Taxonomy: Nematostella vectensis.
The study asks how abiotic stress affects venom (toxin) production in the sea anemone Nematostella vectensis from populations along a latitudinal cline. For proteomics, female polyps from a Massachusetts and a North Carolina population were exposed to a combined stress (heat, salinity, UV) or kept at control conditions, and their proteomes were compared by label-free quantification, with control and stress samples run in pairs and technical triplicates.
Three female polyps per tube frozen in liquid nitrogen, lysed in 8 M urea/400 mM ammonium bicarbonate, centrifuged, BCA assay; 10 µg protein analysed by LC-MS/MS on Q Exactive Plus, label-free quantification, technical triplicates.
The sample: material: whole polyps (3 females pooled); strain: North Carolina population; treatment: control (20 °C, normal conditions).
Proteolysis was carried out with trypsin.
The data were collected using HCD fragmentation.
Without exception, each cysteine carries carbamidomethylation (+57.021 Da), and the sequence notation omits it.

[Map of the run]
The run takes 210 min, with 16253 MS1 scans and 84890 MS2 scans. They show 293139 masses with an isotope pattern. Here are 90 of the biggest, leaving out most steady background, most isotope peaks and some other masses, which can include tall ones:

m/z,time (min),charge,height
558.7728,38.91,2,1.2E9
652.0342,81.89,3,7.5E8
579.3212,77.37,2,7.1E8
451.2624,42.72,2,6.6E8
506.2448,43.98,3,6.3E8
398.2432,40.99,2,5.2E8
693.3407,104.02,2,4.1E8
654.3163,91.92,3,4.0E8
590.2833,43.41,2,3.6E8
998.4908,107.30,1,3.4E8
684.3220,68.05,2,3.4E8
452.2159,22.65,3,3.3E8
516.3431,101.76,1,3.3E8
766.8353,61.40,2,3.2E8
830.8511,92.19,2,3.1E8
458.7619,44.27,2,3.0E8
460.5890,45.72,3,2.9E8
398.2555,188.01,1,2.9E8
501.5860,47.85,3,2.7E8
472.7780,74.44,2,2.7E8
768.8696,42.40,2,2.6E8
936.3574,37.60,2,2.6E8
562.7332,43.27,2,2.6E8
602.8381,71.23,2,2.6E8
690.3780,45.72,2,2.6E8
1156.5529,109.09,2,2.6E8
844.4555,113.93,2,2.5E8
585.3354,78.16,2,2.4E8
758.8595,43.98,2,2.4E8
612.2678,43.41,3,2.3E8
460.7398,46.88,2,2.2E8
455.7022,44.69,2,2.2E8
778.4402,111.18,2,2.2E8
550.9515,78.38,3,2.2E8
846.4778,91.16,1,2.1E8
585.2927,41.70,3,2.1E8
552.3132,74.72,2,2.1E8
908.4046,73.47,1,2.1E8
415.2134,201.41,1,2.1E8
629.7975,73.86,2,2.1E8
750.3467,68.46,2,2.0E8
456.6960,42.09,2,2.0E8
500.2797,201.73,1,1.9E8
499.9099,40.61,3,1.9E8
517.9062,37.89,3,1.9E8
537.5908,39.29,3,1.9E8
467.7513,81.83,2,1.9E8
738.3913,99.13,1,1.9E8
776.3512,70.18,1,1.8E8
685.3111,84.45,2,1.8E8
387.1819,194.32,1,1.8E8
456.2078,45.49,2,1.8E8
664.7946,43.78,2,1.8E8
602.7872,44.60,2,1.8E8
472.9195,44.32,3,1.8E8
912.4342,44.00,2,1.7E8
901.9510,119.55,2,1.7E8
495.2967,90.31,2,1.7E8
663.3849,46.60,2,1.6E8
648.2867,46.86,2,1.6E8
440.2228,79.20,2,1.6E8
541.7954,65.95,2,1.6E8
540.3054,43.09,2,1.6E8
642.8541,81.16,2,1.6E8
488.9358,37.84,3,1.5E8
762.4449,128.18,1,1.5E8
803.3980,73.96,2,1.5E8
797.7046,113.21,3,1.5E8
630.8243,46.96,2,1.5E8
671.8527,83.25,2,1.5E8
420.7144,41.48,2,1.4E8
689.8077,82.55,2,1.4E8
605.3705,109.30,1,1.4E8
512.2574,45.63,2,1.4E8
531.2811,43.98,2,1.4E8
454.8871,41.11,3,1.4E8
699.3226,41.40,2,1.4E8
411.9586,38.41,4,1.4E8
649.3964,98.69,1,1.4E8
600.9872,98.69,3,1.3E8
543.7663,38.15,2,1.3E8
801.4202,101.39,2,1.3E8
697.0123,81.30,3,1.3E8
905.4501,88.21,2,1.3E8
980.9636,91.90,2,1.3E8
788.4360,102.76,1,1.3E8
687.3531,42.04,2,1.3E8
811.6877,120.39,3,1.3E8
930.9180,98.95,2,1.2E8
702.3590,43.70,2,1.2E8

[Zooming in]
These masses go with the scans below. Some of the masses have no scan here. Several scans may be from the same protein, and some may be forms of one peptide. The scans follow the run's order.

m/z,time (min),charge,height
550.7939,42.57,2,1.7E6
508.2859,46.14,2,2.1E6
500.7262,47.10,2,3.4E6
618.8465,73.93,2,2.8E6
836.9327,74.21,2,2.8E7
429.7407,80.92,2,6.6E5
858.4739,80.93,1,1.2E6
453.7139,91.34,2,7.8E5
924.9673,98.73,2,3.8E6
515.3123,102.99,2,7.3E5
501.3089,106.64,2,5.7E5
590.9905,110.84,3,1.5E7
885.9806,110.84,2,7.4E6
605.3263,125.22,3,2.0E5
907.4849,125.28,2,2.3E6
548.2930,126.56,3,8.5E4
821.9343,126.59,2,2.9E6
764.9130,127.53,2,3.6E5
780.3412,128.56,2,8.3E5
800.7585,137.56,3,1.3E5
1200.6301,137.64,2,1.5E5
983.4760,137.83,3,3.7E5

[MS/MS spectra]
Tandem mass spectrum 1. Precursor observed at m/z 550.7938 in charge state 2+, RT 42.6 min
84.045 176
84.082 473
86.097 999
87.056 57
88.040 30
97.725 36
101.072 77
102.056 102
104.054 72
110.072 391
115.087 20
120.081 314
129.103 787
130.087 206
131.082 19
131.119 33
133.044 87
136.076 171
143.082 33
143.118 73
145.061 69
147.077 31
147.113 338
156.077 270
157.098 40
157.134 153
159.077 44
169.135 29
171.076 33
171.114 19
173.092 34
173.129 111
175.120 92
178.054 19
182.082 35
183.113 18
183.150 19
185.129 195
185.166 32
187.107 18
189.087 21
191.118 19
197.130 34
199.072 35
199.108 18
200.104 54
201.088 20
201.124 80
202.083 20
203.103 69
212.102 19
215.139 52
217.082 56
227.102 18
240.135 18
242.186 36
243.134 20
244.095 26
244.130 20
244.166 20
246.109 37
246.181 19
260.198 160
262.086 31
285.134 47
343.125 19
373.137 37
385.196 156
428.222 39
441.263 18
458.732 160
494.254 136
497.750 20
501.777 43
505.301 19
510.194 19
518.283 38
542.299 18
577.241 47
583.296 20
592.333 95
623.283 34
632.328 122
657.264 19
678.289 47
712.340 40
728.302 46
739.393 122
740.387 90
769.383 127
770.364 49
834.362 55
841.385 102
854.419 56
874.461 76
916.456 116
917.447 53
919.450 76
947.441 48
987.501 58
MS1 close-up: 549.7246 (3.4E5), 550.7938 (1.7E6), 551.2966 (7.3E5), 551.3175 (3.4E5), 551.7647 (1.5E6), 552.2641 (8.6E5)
What each peak is: imm(E-H2O) (84.045); imm(K-NH3) (84.082); imm(L/I) (86.097); imm(N) (87.056); imm(E) (102.056); imm(H) (110.072); imm(F) (120.081); y1-H2O (129.103); y1-NH3 (130.087); y1 (147.113); a2 (157.134); b2 (185.129); internal EI-CO (215.139); y2-H2O (242.186); internal EI (243.134); internal NE (244.095); y2 (260.198); internal FH (285.134); internal NEE (373.137); y6^2+ (385.196); y7^2+ (458.732); y8^2+ (494.254); internal HNEE (510.194); y4 (518.283); b5 (583.296); y5 (632.328); b6 (712.340); y6 (769.383); b7 (841.385); y7 (916.456); y8 (987.501)
ID: IAFHNEEIK
Chance of being right: 99%
Also possible: n/a

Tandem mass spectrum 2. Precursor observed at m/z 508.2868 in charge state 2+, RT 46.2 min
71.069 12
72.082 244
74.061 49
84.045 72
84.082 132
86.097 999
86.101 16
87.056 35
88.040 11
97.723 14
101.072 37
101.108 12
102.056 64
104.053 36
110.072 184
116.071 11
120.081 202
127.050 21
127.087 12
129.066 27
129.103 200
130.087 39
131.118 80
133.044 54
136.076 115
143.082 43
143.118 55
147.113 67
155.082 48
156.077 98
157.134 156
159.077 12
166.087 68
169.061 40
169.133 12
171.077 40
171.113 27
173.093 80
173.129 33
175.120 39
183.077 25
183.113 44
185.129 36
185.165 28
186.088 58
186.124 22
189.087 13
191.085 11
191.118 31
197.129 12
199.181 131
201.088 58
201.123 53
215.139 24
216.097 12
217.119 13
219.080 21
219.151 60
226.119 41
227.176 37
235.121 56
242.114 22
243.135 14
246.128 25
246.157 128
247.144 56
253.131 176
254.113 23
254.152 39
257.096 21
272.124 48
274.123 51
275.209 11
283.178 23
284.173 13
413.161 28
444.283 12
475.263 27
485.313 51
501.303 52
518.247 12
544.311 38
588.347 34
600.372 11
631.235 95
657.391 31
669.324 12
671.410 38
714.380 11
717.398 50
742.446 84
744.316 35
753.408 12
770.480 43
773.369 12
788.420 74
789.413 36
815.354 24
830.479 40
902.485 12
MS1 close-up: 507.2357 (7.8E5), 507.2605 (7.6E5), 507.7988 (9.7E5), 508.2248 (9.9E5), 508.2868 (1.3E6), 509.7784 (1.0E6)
What each peak is: imm(V) (72.082); imm(K-NH3) (84.082); imm(L/I) (86.097); imm(K) (101.108); y1-H2O (129.103); y1-NH3 (130.087); imm(C(cam)) (133.044); y1 (147.113); internal GPS (242.114); a2 (246.128); internal VGP (254.152); b2 (274.123); y4 (444.283); y5 (501.303); y6 (600.372); y7 (671.410); y8 (742.446); y9 (902.485)
ID: LCAAVGPSIK
Chance of being right: 95%
Also possible: n/a

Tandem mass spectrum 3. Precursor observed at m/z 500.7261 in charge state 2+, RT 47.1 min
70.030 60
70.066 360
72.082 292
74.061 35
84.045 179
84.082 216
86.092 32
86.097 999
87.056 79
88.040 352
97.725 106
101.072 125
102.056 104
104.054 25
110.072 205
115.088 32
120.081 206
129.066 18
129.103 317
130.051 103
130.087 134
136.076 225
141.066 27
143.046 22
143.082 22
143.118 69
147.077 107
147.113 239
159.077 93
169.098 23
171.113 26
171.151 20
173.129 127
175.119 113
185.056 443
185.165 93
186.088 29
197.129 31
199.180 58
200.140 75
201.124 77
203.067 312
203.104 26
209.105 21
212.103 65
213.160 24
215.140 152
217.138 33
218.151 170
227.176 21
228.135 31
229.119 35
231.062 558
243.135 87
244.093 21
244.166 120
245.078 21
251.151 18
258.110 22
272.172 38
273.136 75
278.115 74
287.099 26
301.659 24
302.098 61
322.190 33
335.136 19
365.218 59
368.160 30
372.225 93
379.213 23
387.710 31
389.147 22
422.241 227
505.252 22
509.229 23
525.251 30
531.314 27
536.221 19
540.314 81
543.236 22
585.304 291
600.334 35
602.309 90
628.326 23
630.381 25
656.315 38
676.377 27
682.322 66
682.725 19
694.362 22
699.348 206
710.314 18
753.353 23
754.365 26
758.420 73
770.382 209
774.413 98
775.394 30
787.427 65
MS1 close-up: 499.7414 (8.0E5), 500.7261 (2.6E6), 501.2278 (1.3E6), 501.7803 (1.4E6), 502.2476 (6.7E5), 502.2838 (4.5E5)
What each peak is: imm(K-NH3) (84.082); imm(N) (87.056); a1 (88.040); imm(F) (120.081); y1-H2O (129.103); y1-NH3 (130.087); imm(Y) (136.076); y1 (147.113); y2-H2O (200.140); y2-NH3 (201.124); a2 (203.067); y2 (218.151); b2 (231.062); b3 (302.098); internal NYG (335.136); y3 (365.218); internal YGF (368.160); y4 (422.241); y5 (585.304); y6-NH3 (682.322); y6 (699.348); y7-NH3 (753.353); y7 (770.382)
ID: DDANYGFAK
Chance of being right: 99%
Also possible: n/a

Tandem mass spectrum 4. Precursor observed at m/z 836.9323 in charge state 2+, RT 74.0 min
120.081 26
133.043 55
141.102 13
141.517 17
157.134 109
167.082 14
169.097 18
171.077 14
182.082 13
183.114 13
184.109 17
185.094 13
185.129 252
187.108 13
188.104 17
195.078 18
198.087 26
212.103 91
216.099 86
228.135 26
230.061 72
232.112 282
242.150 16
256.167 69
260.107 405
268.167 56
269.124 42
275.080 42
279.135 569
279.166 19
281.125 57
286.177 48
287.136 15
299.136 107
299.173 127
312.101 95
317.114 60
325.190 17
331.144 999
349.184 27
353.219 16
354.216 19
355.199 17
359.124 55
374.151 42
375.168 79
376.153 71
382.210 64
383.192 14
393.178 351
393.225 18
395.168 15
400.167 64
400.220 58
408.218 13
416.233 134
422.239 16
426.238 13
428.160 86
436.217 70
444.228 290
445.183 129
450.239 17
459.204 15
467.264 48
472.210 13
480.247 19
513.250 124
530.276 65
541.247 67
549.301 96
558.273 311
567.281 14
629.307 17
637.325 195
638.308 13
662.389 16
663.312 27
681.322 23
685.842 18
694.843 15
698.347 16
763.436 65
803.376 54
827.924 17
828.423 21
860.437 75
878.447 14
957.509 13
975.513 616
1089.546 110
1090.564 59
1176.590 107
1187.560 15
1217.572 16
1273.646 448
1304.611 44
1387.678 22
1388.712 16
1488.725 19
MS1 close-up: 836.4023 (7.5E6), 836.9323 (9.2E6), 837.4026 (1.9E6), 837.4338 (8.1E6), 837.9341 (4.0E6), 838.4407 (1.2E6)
What each peak is: a2 (157.134); b2 (185.129); b3-H2O (268.167); internal ATN-H2O (269.124); internal NPS-H2O (281.125); b3 (286.177); internal ATN (287.136); internal NPS (299.136); y3 (349.184); b4-H2O (382.210); b4-NH3 (383.192); b4 (400.220); y4 (436.217); b5-NH3 (480.247); y5 (549.301); b6-NH3 (567.281); y12^2+ (637.325); y6 (662.389); b7-NH3 (681.322); b7 (698.347); y7 (763.436); precursor-H2O^2+ (827.924); precursor-NH3^2+ (828.423); y9-H2O (957.509); y9 (975.513); y11 (1176.590); y12 (1273.646); y13 (1387.678); y14 (1488.725)
ID: IATNPSNPDTILSSSR
Chance of being right: 99%
Also possible: n/a

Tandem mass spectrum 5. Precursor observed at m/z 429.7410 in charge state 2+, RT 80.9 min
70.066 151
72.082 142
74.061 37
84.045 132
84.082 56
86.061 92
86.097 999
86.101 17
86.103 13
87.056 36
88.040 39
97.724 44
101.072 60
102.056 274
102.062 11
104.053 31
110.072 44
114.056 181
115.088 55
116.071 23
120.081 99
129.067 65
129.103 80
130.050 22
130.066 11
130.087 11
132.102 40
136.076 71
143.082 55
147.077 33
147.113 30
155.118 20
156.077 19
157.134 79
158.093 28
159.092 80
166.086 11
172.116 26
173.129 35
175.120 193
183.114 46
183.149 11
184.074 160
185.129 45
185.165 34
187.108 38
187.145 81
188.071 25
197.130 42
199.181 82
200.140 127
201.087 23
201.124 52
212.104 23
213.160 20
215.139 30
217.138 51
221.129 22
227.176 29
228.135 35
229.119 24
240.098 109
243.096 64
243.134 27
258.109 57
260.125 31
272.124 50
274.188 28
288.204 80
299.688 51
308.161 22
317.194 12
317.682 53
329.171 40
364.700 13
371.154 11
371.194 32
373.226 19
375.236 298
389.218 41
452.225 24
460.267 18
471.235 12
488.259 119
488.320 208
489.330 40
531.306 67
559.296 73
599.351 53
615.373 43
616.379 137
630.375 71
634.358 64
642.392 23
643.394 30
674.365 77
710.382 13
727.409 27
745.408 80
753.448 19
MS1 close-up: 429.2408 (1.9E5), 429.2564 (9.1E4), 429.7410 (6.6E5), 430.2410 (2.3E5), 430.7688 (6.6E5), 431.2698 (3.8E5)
What each peak is: imm(E-H2O) (84.045); a1 (86.061); imm(L/I) (86.097); imm(Q) (101.072); imm(E) (102.056); b1 (114.056); y1-NH3 (158.093); y1 (175.120); b2 (243.096); y2 (288.204); y5-H2O^2+ (299.688); y6-NH3^2+ (364.700); b3 (371.154); internal EQL (371.194); y3 (375.236); y4 (488.320); y5-NH3 (599.351); y5 (616.379); y6-H2O (727.409)
ID: [Acetyl]-AEQLSLR
Chance of being right: 99%
Also possible: n/a

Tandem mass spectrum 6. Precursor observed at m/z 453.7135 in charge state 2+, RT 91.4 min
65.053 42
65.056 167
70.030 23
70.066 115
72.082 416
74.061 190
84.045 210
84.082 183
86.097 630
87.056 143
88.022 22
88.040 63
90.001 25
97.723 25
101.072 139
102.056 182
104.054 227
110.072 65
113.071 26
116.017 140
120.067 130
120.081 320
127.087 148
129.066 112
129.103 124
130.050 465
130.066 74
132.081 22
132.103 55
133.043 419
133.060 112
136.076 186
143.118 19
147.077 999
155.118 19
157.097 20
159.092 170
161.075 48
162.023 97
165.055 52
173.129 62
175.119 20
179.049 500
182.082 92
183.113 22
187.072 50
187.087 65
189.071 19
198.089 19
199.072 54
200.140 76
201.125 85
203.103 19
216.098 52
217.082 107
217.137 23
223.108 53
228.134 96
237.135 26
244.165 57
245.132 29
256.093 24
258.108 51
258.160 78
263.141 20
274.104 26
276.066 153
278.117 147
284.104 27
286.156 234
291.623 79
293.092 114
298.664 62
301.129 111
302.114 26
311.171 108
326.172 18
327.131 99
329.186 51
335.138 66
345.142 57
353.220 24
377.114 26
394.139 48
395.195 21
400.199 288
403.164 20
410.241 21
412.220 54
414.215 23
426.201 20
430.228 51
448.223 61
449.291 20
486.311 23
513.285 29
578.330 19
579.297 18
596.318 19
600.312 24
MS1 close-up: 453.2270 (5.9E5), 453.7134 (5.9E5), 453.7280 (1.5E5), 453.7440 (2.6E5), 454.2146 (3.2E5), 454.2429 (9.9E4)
What each peak is: imm(V) (72.082); imm(T) (74.061); imm(L/I) (86.097); imm(N) (87.056); imm(C(cam)) (133.043); imm(W) (159.092); y1 (179.049); a2 (258.160); y2-NH3 (276.066); b2 (286.156); y2 (293.092); internal NLT-H2O (311.171); internal NLT (329.186); y3-NH3 (377.114); y3 (394.139); b3 (400.199); internal WNL (414.215); b4 (513.285); b5-H2O (596.318)
ID: VWNLTNC
Chance of being right: 95%
Also possible: n/a

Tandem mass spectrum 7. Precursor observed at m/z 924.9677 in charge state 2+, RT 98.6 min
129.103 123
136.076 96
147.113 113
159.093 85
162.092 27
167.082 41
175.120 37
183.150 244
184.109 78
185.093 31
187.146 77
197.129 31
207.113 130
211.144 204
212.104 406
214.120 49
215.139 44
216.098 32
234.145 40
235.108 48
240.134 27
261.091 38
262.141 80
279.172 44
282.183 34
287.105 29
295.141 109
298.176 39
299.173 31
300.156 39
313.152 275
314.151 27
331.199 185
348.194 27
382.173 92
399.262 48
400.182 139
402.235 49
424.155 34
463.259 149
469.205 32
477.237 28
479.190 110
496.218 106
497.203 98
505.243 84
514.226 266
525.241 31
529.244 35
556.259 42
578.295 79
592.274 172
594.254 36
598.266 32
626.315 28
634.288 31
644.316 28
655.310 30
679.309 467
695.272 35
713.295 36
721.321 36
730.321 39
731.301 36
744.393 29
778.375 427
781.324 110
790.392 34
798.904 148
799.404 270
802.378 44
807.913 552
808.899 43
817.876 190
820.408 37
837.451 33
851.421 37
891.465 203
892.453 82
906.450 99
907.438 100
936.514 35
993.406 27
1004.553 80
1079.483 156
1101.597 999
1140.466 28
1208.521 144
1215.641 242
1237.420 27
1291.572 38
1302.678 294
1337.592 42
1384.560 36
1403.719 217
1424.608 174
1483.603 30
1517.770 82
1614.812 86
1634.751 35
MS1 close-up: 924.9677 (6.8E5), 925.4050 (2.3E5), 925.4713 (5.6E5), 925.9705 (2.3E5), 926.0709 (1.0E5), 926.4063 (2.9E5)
What each peak is: y1-H2O (129.103); y1 (147.113); imm(W) (159.093); internal SP-H2O (167.082); internal PI-CO (183.150); internal PN-CO (184.109); internal SP (185.093); a2 (207.113); internal PI (211.144); internal PN (212.104); internal NT (216.098); b2 (235.108); y2 (262.141); internal PNT-H2O (295.141); internal PNT (313.152); b3-H2O (314.151); internal SPNT (400.182); y4 (505.243); internal PNTSN (514.226); b5-H2O (529.244); y5 (592.274); b6 (634.288); y6 (679.309); b7-H2O (730.321); b7-NH3 (731.301); y7 (778.375); y15-H2O^2+ (798.904); y15-NH3^2+ (799.404); y15^2+ (807.913); y16^2+ (851.421); y8 (891.465); y9 (1004.553); y10 (1101.597); y11 (1215.641); y12 (1302.678); y13 (1403.719); y14 (1517.770); y15 (1614.812)
ID: FSPNTSNPIIVSSGWDK
Chance of being right: 99%
Also possible: n/a

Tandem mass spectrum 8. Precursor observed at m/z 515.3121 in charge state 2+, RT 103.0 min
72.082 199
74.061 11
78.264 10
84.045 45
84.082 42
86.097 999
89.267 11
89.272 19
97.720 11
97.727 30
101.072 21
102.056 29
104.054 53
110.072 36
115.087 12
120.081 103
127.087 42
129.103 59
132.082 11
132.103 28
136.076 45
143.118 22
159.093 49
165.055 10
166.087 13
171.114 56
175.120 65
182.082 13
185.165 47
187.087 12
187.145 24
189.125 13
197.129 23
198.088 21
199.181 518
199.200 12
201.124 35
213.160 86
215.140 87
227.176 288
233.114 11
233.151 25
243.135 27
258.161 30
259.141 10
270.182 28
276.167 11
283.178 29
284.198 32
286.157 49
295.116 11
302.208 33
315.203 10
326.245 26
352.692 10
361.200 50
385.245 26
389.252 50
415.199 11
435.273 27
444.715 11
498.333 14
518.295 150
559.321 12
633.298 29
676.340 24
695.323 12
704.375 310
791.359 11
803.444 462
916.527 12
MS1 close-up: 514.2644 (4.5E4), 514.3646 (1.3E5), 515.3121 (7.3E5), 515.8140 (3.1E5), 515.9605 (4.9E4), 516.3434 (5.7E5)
What each peak is: imm(V) (72.082); imm(T) (74.061); imm(E-H2O) (84.045); imm(L/I) (86.097); imm(E) (102.056); imm(W) (159.093); y1 (175.120); internal IV-CO (185.165); internal LT-CO (187.145); internal LT-H2O (197.129); a2 (199.181); internal IV (213.160); internal LT (215.140); b2 (227.176); internal EL (243.135); internal VW-CO (258.161); y2-NH3 (259.141); y2 (276.167); internal VW (286.157); b3 (326.245); y5^2+ (352.692); y3 (389.252); internal VWE (415.199); y4 (518.295); y5 (704.375); y6 (803.444); y7 (916.527)
ID: LIVWELTR
Chance of being right: 99%
Also possible: n/a

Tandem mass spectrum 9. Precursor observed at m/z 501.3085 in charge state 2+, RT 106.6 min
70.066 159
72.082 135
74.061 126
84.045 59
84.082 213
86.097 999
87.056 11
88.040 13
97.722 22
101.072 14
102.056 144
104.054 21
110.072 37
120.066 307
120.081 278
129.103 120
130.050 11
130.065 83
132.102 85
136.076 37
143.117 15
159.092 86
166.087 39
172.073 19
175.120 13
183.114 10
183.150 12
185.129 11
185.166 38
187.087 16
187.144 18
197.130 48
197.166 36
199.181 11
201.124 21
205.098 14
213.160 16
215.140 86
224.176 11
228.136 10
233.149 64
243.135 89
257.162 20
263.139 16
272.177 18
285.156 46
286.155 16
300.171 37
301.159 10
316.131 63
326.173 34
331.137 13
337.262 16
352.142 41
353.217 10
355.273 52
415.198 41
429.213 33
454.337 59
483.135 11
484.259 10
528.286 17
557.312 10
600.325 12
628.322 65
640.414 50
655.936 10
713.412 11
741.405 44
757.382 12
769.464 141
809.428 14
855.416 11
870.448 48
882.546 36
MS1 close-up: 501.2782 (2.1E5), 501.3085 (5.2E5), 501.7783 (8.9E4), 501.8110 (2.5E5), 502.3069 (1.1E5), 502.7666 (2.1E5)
What each peak is: imm(V) (72.082); imm(T) (74.061); imm(E-H2O) (84.045); imm(K-NH3) (84.082); imm(L/I) (86.097); y1-H2O (102.056); y1 (120.066); imm(W) (159.092); internal IV-CO (185.166); internal IV (213.160); y2-H2O (215.140); b2-H2O (224.176); y2 (233.149); internal EL (243.135); internal VW (286.155); internal WE (316.131); b3-H2O (337.262); b3 (355.273); internal VWE (415.198); internal WEL (429.213); b4 (454.337); internal IVWE (528.286); b5 (640.414); b6 (769.464); b7 (882.546)
ID: KLIVWELT
Chance of being right: 95%
Also possible: n/a

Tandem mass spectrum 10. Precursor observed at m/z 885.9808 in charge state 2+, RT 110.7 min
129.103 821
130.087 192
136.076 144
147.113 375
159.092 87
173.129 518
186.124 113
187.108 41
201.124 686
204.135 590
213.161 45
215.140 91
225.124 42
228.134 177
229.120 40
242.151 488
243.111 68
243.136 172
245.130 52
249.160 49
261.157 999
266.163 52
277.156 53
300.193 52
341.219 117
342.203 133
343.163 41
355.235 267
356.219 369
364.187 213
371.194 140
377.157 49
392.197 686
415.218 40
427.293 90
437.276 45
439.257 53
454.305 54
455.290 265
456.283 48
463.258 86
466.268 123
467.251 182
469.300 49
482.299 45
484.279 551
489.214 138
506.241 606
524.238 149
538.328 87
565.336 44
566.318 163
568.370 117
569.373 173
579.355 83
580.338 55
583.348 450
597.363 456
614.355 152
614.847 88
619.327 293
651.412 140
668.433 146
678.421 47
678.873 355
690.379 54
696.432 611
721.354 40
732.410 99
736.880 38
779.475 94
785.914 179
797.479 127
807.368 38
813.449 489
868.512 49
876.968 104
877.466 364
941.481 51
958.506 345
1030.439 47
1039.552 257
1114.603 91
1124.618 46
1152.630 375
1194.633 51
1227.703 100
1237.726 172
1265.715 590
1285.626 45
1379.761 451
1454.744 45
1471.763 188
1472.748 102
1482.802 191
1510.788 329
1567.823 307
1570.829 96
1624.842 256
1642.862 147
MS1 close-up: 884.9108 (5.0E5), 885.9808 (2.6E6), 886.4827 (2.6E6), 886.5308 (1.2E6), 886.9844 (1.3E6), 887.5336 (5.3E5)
What each peak is: y1-H2O (129.103); y1-NH3 (130.087); y1 (147.113); a2 (173.129); y2-H2O (186.124); y2-NH3 (187.108); b2 (201.124); y2 (204.135); internal LV (213.161); internal EL-CO (215.140); internal EL-H2O (225.124); internal IN (228.134); internal EL (243.136); y3 (261.157); b3 (300.193); internal IIN (341.219); internal EII (356.219); y4 (392.197); b4 (415.218); y5-NH3 (489.214); y5 (506.241); y11^2+ (614.355); y6 (619.327); y12^2+ (678.873); b12^2+ (690.379); y7 (732.410); y14^2+ (785.914); b7 (813.449); precursor-H2O^2+ (876.968); precursor-NH3^2+ (877.466); y9-NH3 (941.481); y9 (958.506); b9 (1039.552); y10 (1114.603); b10 (1152.630); y11 (1227.703); a11 (1237.726); b11 (1265.715); b12 (1379.761); y13-NH3 (1454.744); y13 (1471.763); a13 (1482.802); b13 (1510.788); b14 (1567.823); y14 (1570.829); b15 (1624.842)
ID: SLVDELRPEIINMGGK
Chance of being right: 99%
Also possible: n/a

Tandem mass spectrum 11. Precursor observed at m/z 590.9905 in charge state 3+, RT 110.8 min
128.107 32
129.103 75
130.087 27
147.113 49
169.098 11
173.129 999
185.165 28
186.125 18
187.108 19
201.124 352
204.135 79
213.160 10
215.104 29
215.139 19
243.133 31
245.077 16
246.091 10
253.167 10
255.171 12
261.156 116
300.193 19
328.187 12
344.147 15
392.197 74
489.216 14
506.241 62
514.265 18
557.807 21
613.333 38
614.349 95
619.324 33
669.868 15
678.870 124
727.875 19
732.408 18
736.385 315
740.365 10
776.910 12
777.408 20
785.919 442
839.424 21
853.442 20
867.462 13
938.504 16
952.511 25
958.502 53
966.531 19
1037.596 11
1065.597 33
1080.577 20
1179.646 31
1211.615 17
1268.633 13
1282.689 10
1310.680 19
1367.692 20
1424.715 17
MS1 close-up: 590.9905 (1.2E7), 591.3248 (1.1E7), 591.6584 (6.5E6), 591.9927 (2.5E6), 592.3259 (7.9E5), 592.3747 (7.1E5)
The same neutral mass as scan 10, in a different charge state and at about the same time. Recurring here: that scan's y4, y5, y6, y7, y9, y11^2+, y12^2+ and y14^2+.
What each peak is: y1-H2O (129.103); y1-NH3 (130.087); y1 (147.113); a2 (173.129); internal LV-CO (185.165); y2-H2O (186.125); y2-NH3 (187.108); b2 (201.124); y2 (204.135); internal LV (213.160); internal VD (215.104); internal EL-CO (215.139); internal EL (243.133); internal DE (245.077); internal NM (246.091); y3 (261.156); b3 (300.193); internal LVD (328.187); internal VDE (344.147); y4 (392.197); y5-NH3 (489.216); y5 (506.241); internal DELR (514.265); y10^2+ (557.807); y11^2+ (614.349); y6 (619.324); y12-H2O^2+ (669.868); y12^2+ (678.870); y13-NH3^2+ (727.875); y7 (732.408); y13^2+ (736.385); y14-H2O^2+ (776.910); y14-NH3^2+ (777.408); y14^2+ (785.919); y9 (958.502)
ID: SLVDELRPEIINMGGK
Chance of being right: 99%
Also possible: n/a

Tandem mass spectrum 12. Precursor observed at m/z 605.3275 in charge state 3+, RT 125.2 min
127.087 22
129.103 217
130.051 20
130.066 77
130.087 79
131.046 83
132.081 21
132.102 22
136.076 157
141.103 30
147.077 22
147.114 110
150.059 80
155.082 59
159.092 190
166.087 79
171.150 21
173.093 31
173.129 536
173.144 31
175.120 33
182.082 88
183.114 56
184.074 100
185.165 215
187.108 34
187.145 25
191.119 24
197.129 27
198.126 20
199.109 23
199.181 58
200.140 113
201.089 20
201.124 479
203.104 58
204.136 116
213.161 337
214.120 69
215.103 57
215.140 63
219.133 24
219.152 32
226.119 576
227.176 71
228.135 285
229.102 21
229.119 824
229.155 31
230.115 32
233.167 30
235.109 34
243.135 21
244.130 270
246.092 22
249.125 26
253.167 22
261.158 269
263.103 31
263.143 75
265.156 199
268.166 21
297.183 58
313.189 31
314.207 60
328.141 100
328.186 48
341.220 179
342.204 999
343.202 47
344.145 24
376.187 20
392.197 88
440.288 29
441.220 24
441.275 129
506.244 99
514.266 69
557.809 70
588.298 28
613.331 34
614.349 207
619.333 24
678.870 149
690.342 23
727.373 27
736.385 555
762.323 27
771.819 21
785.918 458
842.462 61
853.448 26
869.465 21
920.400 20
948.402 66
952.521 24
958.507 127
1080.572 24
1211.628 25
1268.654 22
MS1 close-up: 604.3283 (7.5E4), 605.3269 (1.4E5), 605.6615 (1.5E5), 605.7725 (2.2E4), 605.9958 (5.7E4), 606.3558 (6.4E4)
Against scan 11, the neutral mass is about 43.01 Da heavier. The peaks in common include that scan's y5, y6, y9, y10^2+, y11^2+, y12^2+, y13^2+ and y14^2+. Moved by the same mass: scan 11's b2 to 244.130, b3 to 343.202.
What each peak is: y1-H2O (129.103); y1-NH3 (130.087); b1 (131.046); y1 (147.114); y2-NH3 (187.108); y2 (204.136); b2-H2O (226.119); b2 (244.130); internal MGG (246.092); y3 (261.158); internal LVD (328.186); internal IIN (341.220); b3 (343.202); internal VDE (344.145); y4 (392.197); y5 (506.244); internal DELR (514.266); y10^2+ (557.809); y11^2+ (614.349); y6 (619.333); y12^2+ (678.870); y13-H2O^2+ (727.373); y13^2+ (736.385); y14^2+ (785.918); y15^2+ (842.462); y9 (958.507)
ID: [Carbamyl]-SLVDELRPEIINMGGK
Chance of being right: 90%
Also possible: n/a

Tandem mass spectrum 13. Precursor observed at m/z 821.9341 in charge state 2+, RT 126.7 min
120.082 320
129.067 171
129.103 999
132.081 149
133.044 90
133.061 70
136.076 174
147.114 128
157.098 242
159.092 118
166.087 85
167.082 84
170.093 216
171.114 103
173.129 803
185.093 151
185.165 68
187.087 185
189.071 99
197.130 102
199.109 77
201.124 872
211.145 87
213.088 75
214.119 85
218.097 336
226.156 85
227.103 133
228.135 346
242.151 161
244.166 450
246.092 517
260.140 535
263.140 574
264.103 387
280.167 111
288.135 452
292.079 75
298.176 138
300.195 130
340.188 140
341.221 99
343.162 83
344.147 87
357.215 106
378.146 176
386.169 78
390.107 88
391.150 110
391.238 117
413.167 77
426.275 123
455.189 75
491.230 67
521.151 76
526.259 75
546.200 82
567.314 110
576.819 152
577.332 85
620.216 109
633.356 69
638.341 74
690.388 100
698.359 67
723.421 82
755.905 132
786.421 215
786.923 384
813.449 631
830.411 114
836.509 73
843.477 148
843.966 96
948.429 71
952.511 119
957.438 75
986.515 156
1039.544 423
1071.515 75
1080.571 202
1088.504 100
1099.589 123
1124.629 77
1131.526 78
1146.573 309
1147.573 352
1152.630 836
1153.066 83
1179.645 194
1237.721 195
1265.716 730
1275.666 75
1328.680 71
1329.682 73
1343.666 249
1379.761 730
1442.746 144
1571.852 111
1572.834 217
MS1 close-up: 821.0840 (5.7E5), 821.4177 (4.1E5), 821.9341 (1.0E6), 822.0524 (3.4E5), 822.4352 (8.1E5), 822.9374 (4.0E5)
Compared with scan 10, this peptide measures about 128.09 Da lighter. Shared peaks include scan 10's b2, b3, b7, b9, b10, b11, b12 and b12^2+. Moved by the same mass: that scan's y3 to 133.061 (y2 here), y4 to 264.103 (y3 here), y5 to 378.146 (y4 here), y6 to 491.230 (y5 here), y9 to 830.411 (y8 here).
What each peak is: y2 (133.061); a2 (173.129); b2 (201.124); y3-H2O (246.092); y3 (264.103); b3 (300.195); internal PEI (340.188); internal IIN (341.221); internal VDE (344.147); y4 (378.146); y5 (491.230); b5-H2O (526.259); internal PEIIN (567.314); b10^2+ (576.819); b11^2+ (633.356); b12^2+ (690.388); internal PEIINM (698.359); b13^2+ (755.905); b7 (813.449); y8 (830.411); y9 (986.515); b9 (1039.544); y10 (1099.589); a10 (1124.629); b10 (1152.630); a11 (1237.721); b11 (1265.716); y12 (1343.666); b12 (1379.761); y13 (1442.746)
ID: SLVDELRPEIINMGG
Chance of being right: 99%
Also possible: n/a

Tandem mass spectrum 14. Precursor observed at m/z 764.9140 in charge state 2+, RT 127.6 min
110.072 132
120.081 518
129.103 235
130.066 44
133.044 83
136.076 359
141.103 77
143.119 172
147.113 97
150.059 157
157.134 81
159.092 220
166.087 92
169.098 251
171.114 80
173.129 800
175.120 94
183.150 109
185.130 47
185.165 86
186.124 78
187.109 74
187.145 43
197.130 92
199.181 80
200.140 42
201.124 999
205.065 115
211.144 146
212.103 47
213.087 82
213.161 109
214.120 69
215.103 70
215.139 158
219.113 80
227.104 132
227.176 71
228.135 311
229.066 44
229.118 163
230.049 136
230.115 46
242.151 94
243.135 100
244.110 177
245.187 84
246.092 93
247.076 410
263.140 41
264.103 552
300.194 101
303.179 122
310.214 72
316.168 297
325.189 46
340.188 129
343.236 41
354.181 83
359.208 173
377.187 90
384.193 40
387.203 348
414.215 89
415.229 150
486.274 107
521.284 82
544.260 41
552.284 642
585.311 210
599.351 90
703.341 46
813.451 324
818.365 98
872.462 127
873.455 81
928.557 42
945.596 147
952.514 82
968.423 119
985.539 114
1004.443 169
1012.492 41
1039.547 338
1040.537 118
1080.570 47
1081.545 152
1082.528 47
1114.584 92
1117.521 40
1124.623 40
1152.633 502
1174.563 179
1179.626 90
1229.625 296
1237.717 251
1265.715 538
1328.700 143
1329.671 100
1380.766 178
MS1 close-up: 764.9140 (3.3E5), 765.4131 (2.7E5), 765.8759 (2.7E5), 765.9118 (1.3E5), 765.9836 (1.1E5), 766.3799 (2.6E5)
Against scan 13, the neutral mass is about 114.04 Da lighter. The peaks in common include that scan's b2, b3, b7, b9, b10 and b11. Shifted by that mass: scan 13's y3 to 150.059 (y1 here), y4 to 264.103 (y2 here), y5 to 377.187 (y3 here), y9 to 872.462 (y7 here), y12 to 1229.625 (y10 here).
What each peak is: y1 (150.059); a2 (173.129); b2 (201.124); y2-H2O (246.092); y2-NH3 (247.076); y2 (264.103); b3 (300.194); internal PEI (340.188); y3 (377.187); b5 (544.260); b7 (813.451); y7 (872.462); b9 (1039.547); y9 (1114.584); b10 (1152.633); y10 (1229.625); a11 (1237.717); b11 (1265.715); y11 (1328.700)
ID: SLVDELRPEIINM
Chance of being right: 99%
Also possible: n/a

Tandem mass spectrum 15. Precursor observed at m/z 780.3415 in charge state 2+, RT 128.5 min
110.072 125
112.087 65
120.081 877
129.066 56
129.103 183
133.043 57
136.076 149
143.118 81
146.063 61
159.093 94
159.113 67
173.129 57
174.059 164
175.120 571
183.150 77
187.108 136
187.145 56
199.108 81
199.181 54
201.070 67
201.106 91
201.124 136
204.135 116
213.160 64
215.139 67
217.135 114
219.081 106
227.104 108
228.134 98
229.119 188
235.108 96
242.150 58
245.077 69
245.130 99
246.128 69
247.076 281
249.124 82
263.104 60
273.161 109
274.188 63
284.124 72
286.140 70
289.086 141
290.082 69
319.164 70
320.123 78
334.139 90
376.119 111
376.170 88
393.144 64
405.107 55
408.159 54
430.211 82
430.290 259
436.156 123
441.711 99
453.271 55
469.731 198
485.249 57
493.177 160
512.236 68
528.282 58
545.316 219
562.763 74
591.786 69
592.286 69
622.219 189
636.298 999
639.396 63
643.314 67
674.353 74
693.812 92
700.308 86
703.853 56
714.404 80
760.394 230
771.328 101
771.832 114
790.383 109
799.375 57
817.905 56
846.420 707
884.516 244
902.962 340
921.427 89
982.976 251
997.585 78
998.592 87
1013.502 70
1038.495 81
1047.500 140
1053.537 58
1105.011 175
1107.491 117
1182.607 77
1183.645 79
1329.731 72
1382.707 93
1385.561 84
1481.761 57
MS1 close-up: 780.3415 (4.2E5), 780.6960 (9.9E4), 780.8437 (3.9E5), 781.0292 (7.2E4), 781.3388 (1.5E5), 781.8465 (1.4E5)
What each peak is: imm(R-NH3) (112.087); imm(F) (120.081); a1 (146.063); b1 (174.059); y1 (175.120); b2 (289.086); internal DFG (320.123); internal FGE (334.139); a3 (408.159); y3 (430.290); b3 (436.156); y7^2+ (469.731); b4 (493.177); y4 (545.316); y9^2+ (562.763); b5 (622.219); y10^2+ (636.298); y5-NH3 (643.314); y11^2+ (693.812); precursor-H2O^2+ (771.328); precursor-H2O^2+ isotope (771.832); y6-NH3 (790.383); y7-NH3 (921.427); y9-NH3 (1107.491); b11 (1385.561)
ID: [Acetyl]-MDFGEMFDDVRR
Chance of being right: 99%
Also possible: n/a

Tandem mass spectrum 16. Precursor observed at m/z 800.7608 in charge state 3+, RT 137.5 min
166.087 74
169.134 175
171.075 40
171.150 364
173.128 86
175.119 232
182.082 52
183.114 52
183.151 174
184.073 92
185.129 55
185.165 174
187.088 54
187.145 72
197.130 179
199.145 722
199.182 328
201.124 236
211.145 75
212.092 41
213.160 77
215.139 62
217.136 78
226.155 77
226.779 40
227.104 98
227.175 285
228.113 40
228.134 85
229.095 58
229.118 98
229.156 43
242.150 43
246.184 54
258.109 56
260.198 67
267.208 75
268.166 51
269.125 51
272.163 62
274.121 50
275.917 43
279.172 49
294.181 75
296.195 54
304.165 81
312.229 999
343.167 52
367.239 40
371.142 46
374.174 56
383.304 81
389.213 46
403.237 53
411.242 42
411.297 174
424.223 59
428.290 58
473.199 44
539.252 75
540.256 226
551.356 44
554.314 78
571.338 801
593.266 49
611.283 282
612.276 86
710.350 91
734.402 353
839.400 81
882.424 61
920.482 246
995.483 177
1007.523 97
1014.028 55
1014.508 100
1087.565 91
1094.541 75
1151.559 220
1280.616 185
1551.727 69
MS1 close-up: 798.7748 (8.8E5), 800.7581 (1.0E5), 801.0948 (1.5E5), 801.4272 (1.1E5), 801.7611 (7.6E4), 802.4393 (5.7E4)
What each peak is: internal VP-CO (169.134); a2 (171.150); y1 (175.119); internal VI-CO (185.165); internal VP (197.130); b2 (199.145); internal VE-CO (201.124); internal VI (213.160); internal GLG (228.134); internal GNG (229.095); internal VE (229.118); internal PGN (269.125); internal SW (274.121); b3 (312.229); a4 (383.304); b4 (411.297); y4-NH3 (554.314); y4 (571.338); y5 (734.402); y6 (920.482); y18^2+ (995.483); y7 (1007.523); y8 (1094.541); y9 (1151.559); y10 (1280.616); y13 (1551.727)
ID: VVIVPGNGLGDVEGSSWYPWLR
Chance of being right: 90%
Also possible: n/a

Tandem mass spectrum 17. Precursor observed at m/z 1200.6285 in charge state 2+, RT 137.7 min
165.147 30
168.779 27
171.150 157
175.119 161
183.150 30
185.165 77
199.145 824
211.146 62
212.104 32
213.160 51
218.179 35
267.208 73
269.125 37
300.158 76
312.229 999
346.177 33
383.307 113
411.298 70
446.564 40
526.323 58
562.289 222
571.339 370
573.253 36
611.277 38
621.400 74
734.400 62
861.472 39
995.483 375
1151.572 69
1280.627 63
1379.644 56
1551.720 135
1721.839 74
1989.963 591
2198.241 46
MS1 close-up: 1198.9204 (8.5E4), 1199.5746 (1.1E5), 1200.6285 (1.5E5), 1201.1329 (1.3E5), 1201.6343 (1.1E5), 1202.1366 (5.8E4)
The same neutral mass as scan 16, at another charge and at about the same time. Recurring here: that scan's b4, y1, y4, y5, y9, y10, y13 and y18^2+.
What each peak is: a2 (171.150); y1 (175.119); internal VI-CO (185.165); b2 (199.145); internal VI (213.160); internal PGN (269.125); b3 (312.229); a4 (383.307); b4 (411.298); y4 (571.339); y5 (734.400); y18^2+ (995.483); y9 (1151.572); y10 (1280.627); y13 (1551.720); y15 (1721.839); y18 (1989.963)
ID: VVIVPGNGLGDVEGSSWYPWLR
Chance of being right: 90%
Also possible: n/a

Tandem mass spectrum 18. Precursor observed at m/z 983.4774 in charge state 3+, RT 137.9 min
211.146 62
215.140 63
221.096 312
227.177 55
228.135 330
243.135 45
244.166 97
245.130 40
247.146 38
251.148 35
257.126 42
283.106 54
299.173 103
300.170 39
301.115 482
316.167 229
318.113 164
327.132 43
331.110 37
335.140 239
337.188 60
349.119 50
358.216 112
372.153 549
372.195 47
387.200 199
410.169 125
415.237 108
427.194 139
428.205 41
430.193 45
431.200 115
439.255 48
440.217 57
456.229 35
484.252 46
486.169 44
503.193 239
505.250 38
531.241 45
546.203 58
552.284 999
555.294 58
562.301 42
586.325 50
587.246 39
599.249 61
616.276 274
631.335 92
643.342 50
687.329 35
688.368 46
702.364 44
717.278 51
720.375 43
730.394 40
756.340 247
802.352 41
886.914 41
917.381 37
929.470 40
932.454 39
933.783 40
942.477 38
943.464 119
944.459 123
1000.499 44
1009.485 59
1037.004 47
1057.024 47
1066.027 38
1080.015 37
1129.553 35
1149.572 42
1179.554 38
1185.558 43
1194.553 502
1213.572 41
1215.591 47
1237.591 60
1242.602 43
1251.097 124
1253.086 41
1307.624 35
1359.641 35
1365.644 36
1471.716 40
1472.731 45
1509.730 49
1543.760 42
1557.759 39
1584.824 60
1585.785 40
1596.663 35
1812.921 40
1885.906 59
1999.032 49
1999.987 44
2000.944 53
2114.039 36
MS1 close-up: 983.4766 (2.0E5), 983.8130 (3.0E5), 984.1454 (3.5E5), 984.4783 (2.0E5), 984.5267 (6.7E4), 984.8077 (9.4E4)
What each peak is: y2 (221.096); internal GQA (257.126); b3-H2O (283.106); internal INA (299.173); b3 (301.115); y3-NH3 (318.113); y3 (335.140); b4 (372.153); y4-NH3 (431.200); b5-NH3 (486.169); b5 (503.193); b6-NH3 (599.249); b6 (616.276); b7 (802.352); b8 (917.381); b19^2+ (1080.015); b22-H2O^2+ (1185.558); b22^2+ (1194.553); y12-NH3 (1237.591); b23^2+ (1251.097); b24^2+ (1307.624)
ID: DGQAMLWDLNDGKHLYTLSGGDIINAM
Chance of being right: 90%
Also possible: n/a

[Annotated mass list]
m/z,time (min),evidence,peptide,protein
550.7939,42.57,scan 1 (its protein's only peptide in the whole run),IAFHNEEIK,Roadblock/LAMTOR2 domain-containing protein (A7SDX4) (rests on one peptide)
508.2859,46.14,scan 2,LCAAVGPSIK,Small ribosomal subunit protein RACK1 (A7S9A5)
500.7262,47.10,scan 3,DDANYGFAK,Small ribosomal subunit protein RACK1 (A7S9A5)
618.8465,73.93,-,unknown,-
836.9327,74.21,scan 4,IATNPSNPDTILSSSR,Small ribosomal subunit protein RACK1 (A7S9A5)
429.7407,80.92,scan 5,[Acetyl]-AEQLSLR,Small ribosomal subunit protein RACK1 (A7S9A5)
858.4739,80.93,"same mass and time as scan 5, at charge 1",[Acetyl]-AEQLSLR,Small ribosomal subunit protein RACK1 (A7S9A5)
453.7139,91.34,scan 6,VWNLTNC,Small ribosomal subunit protein RACK1 (A7S9A5)
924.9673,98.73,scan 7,FSPNTSNPIIVSSGWDK,Small ribosomal subunit protein RACK1 (A7S9A5)
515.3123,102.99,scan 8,LIVWELTR,Small ribosomal subunit protein RACK1 (A7S9A5)
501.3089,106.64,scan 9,KLIVWELT,Small ribosomal subunit protein RACK1 (A7S9A5)
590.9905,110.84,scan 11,SLVDELRPEIINMGGK,Small ribosomal subunit protein RACK1 (A7S9A5)
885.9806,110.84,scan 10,SLVDELRPEIINMGGK,Small ribosomal subunit protein RACK1 (A7S9A5)
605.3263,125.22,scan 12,[Carbamyl]-SLVDELRPEIINMGGK,Small ribosomal subunit protein RACK1 (A7S9A5)
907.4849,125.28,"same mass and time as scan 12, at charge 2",[Carbamyl]-SLVDELRPEIINMGGK,Small ribosomal subunit protein RACK1 (A7S9A5)
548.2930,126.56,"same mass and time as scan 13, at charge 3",SLVDELRPEIINMGG,Small ribosomal subunit protein RACK1 (A7S9A5)
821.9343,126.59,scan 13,SLVDELRPEIINMGG,Small ribosomal subunit protein RACK1 (A7S9A5)
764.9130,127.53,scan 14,SLVDELRPEIINM,Small ribosomal subunit protein RACK1 (A7S9A5)
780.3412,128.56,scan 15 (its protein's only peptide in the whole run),[Acetyl]-MDFGEMFDDVRR,Signal peptidase complex catalytic subunit SEC11 (A7S5L9) (rests on one peptide)
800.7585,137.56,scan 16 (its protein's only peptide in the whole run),VVIVPGNGLGDVEGSSWYPWLR,Hydrolase RBBP9 (A7S2A5) (rests on one peptide)
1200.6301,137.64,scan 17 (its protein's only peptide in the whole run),VVIVPGNGLGDVEGSSWYPWLR,Hydrolase RBBP9 (A7S2A5) (rests on one peptide)
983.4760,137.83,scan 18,DGQAMLWDLNDGKHLYTLSGGDIINAM,Small ribosomal subunit protein RACK1 (A7S9A5)

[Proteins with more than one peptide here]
- Scans 2, 3, 4, 5, 6, 7, 8, 9, 10, 11, 12, 13, 14 and 18: 12 peptides of Small ribosomal subunit protein RACK1 (NEMVEDRAFT_v1g167953, A7S9A5). These scans cover residues 2-8, 21-36, 39-56, 156-172, 176-182, 213-239, 248-257 and 265-280 of its 315 residues.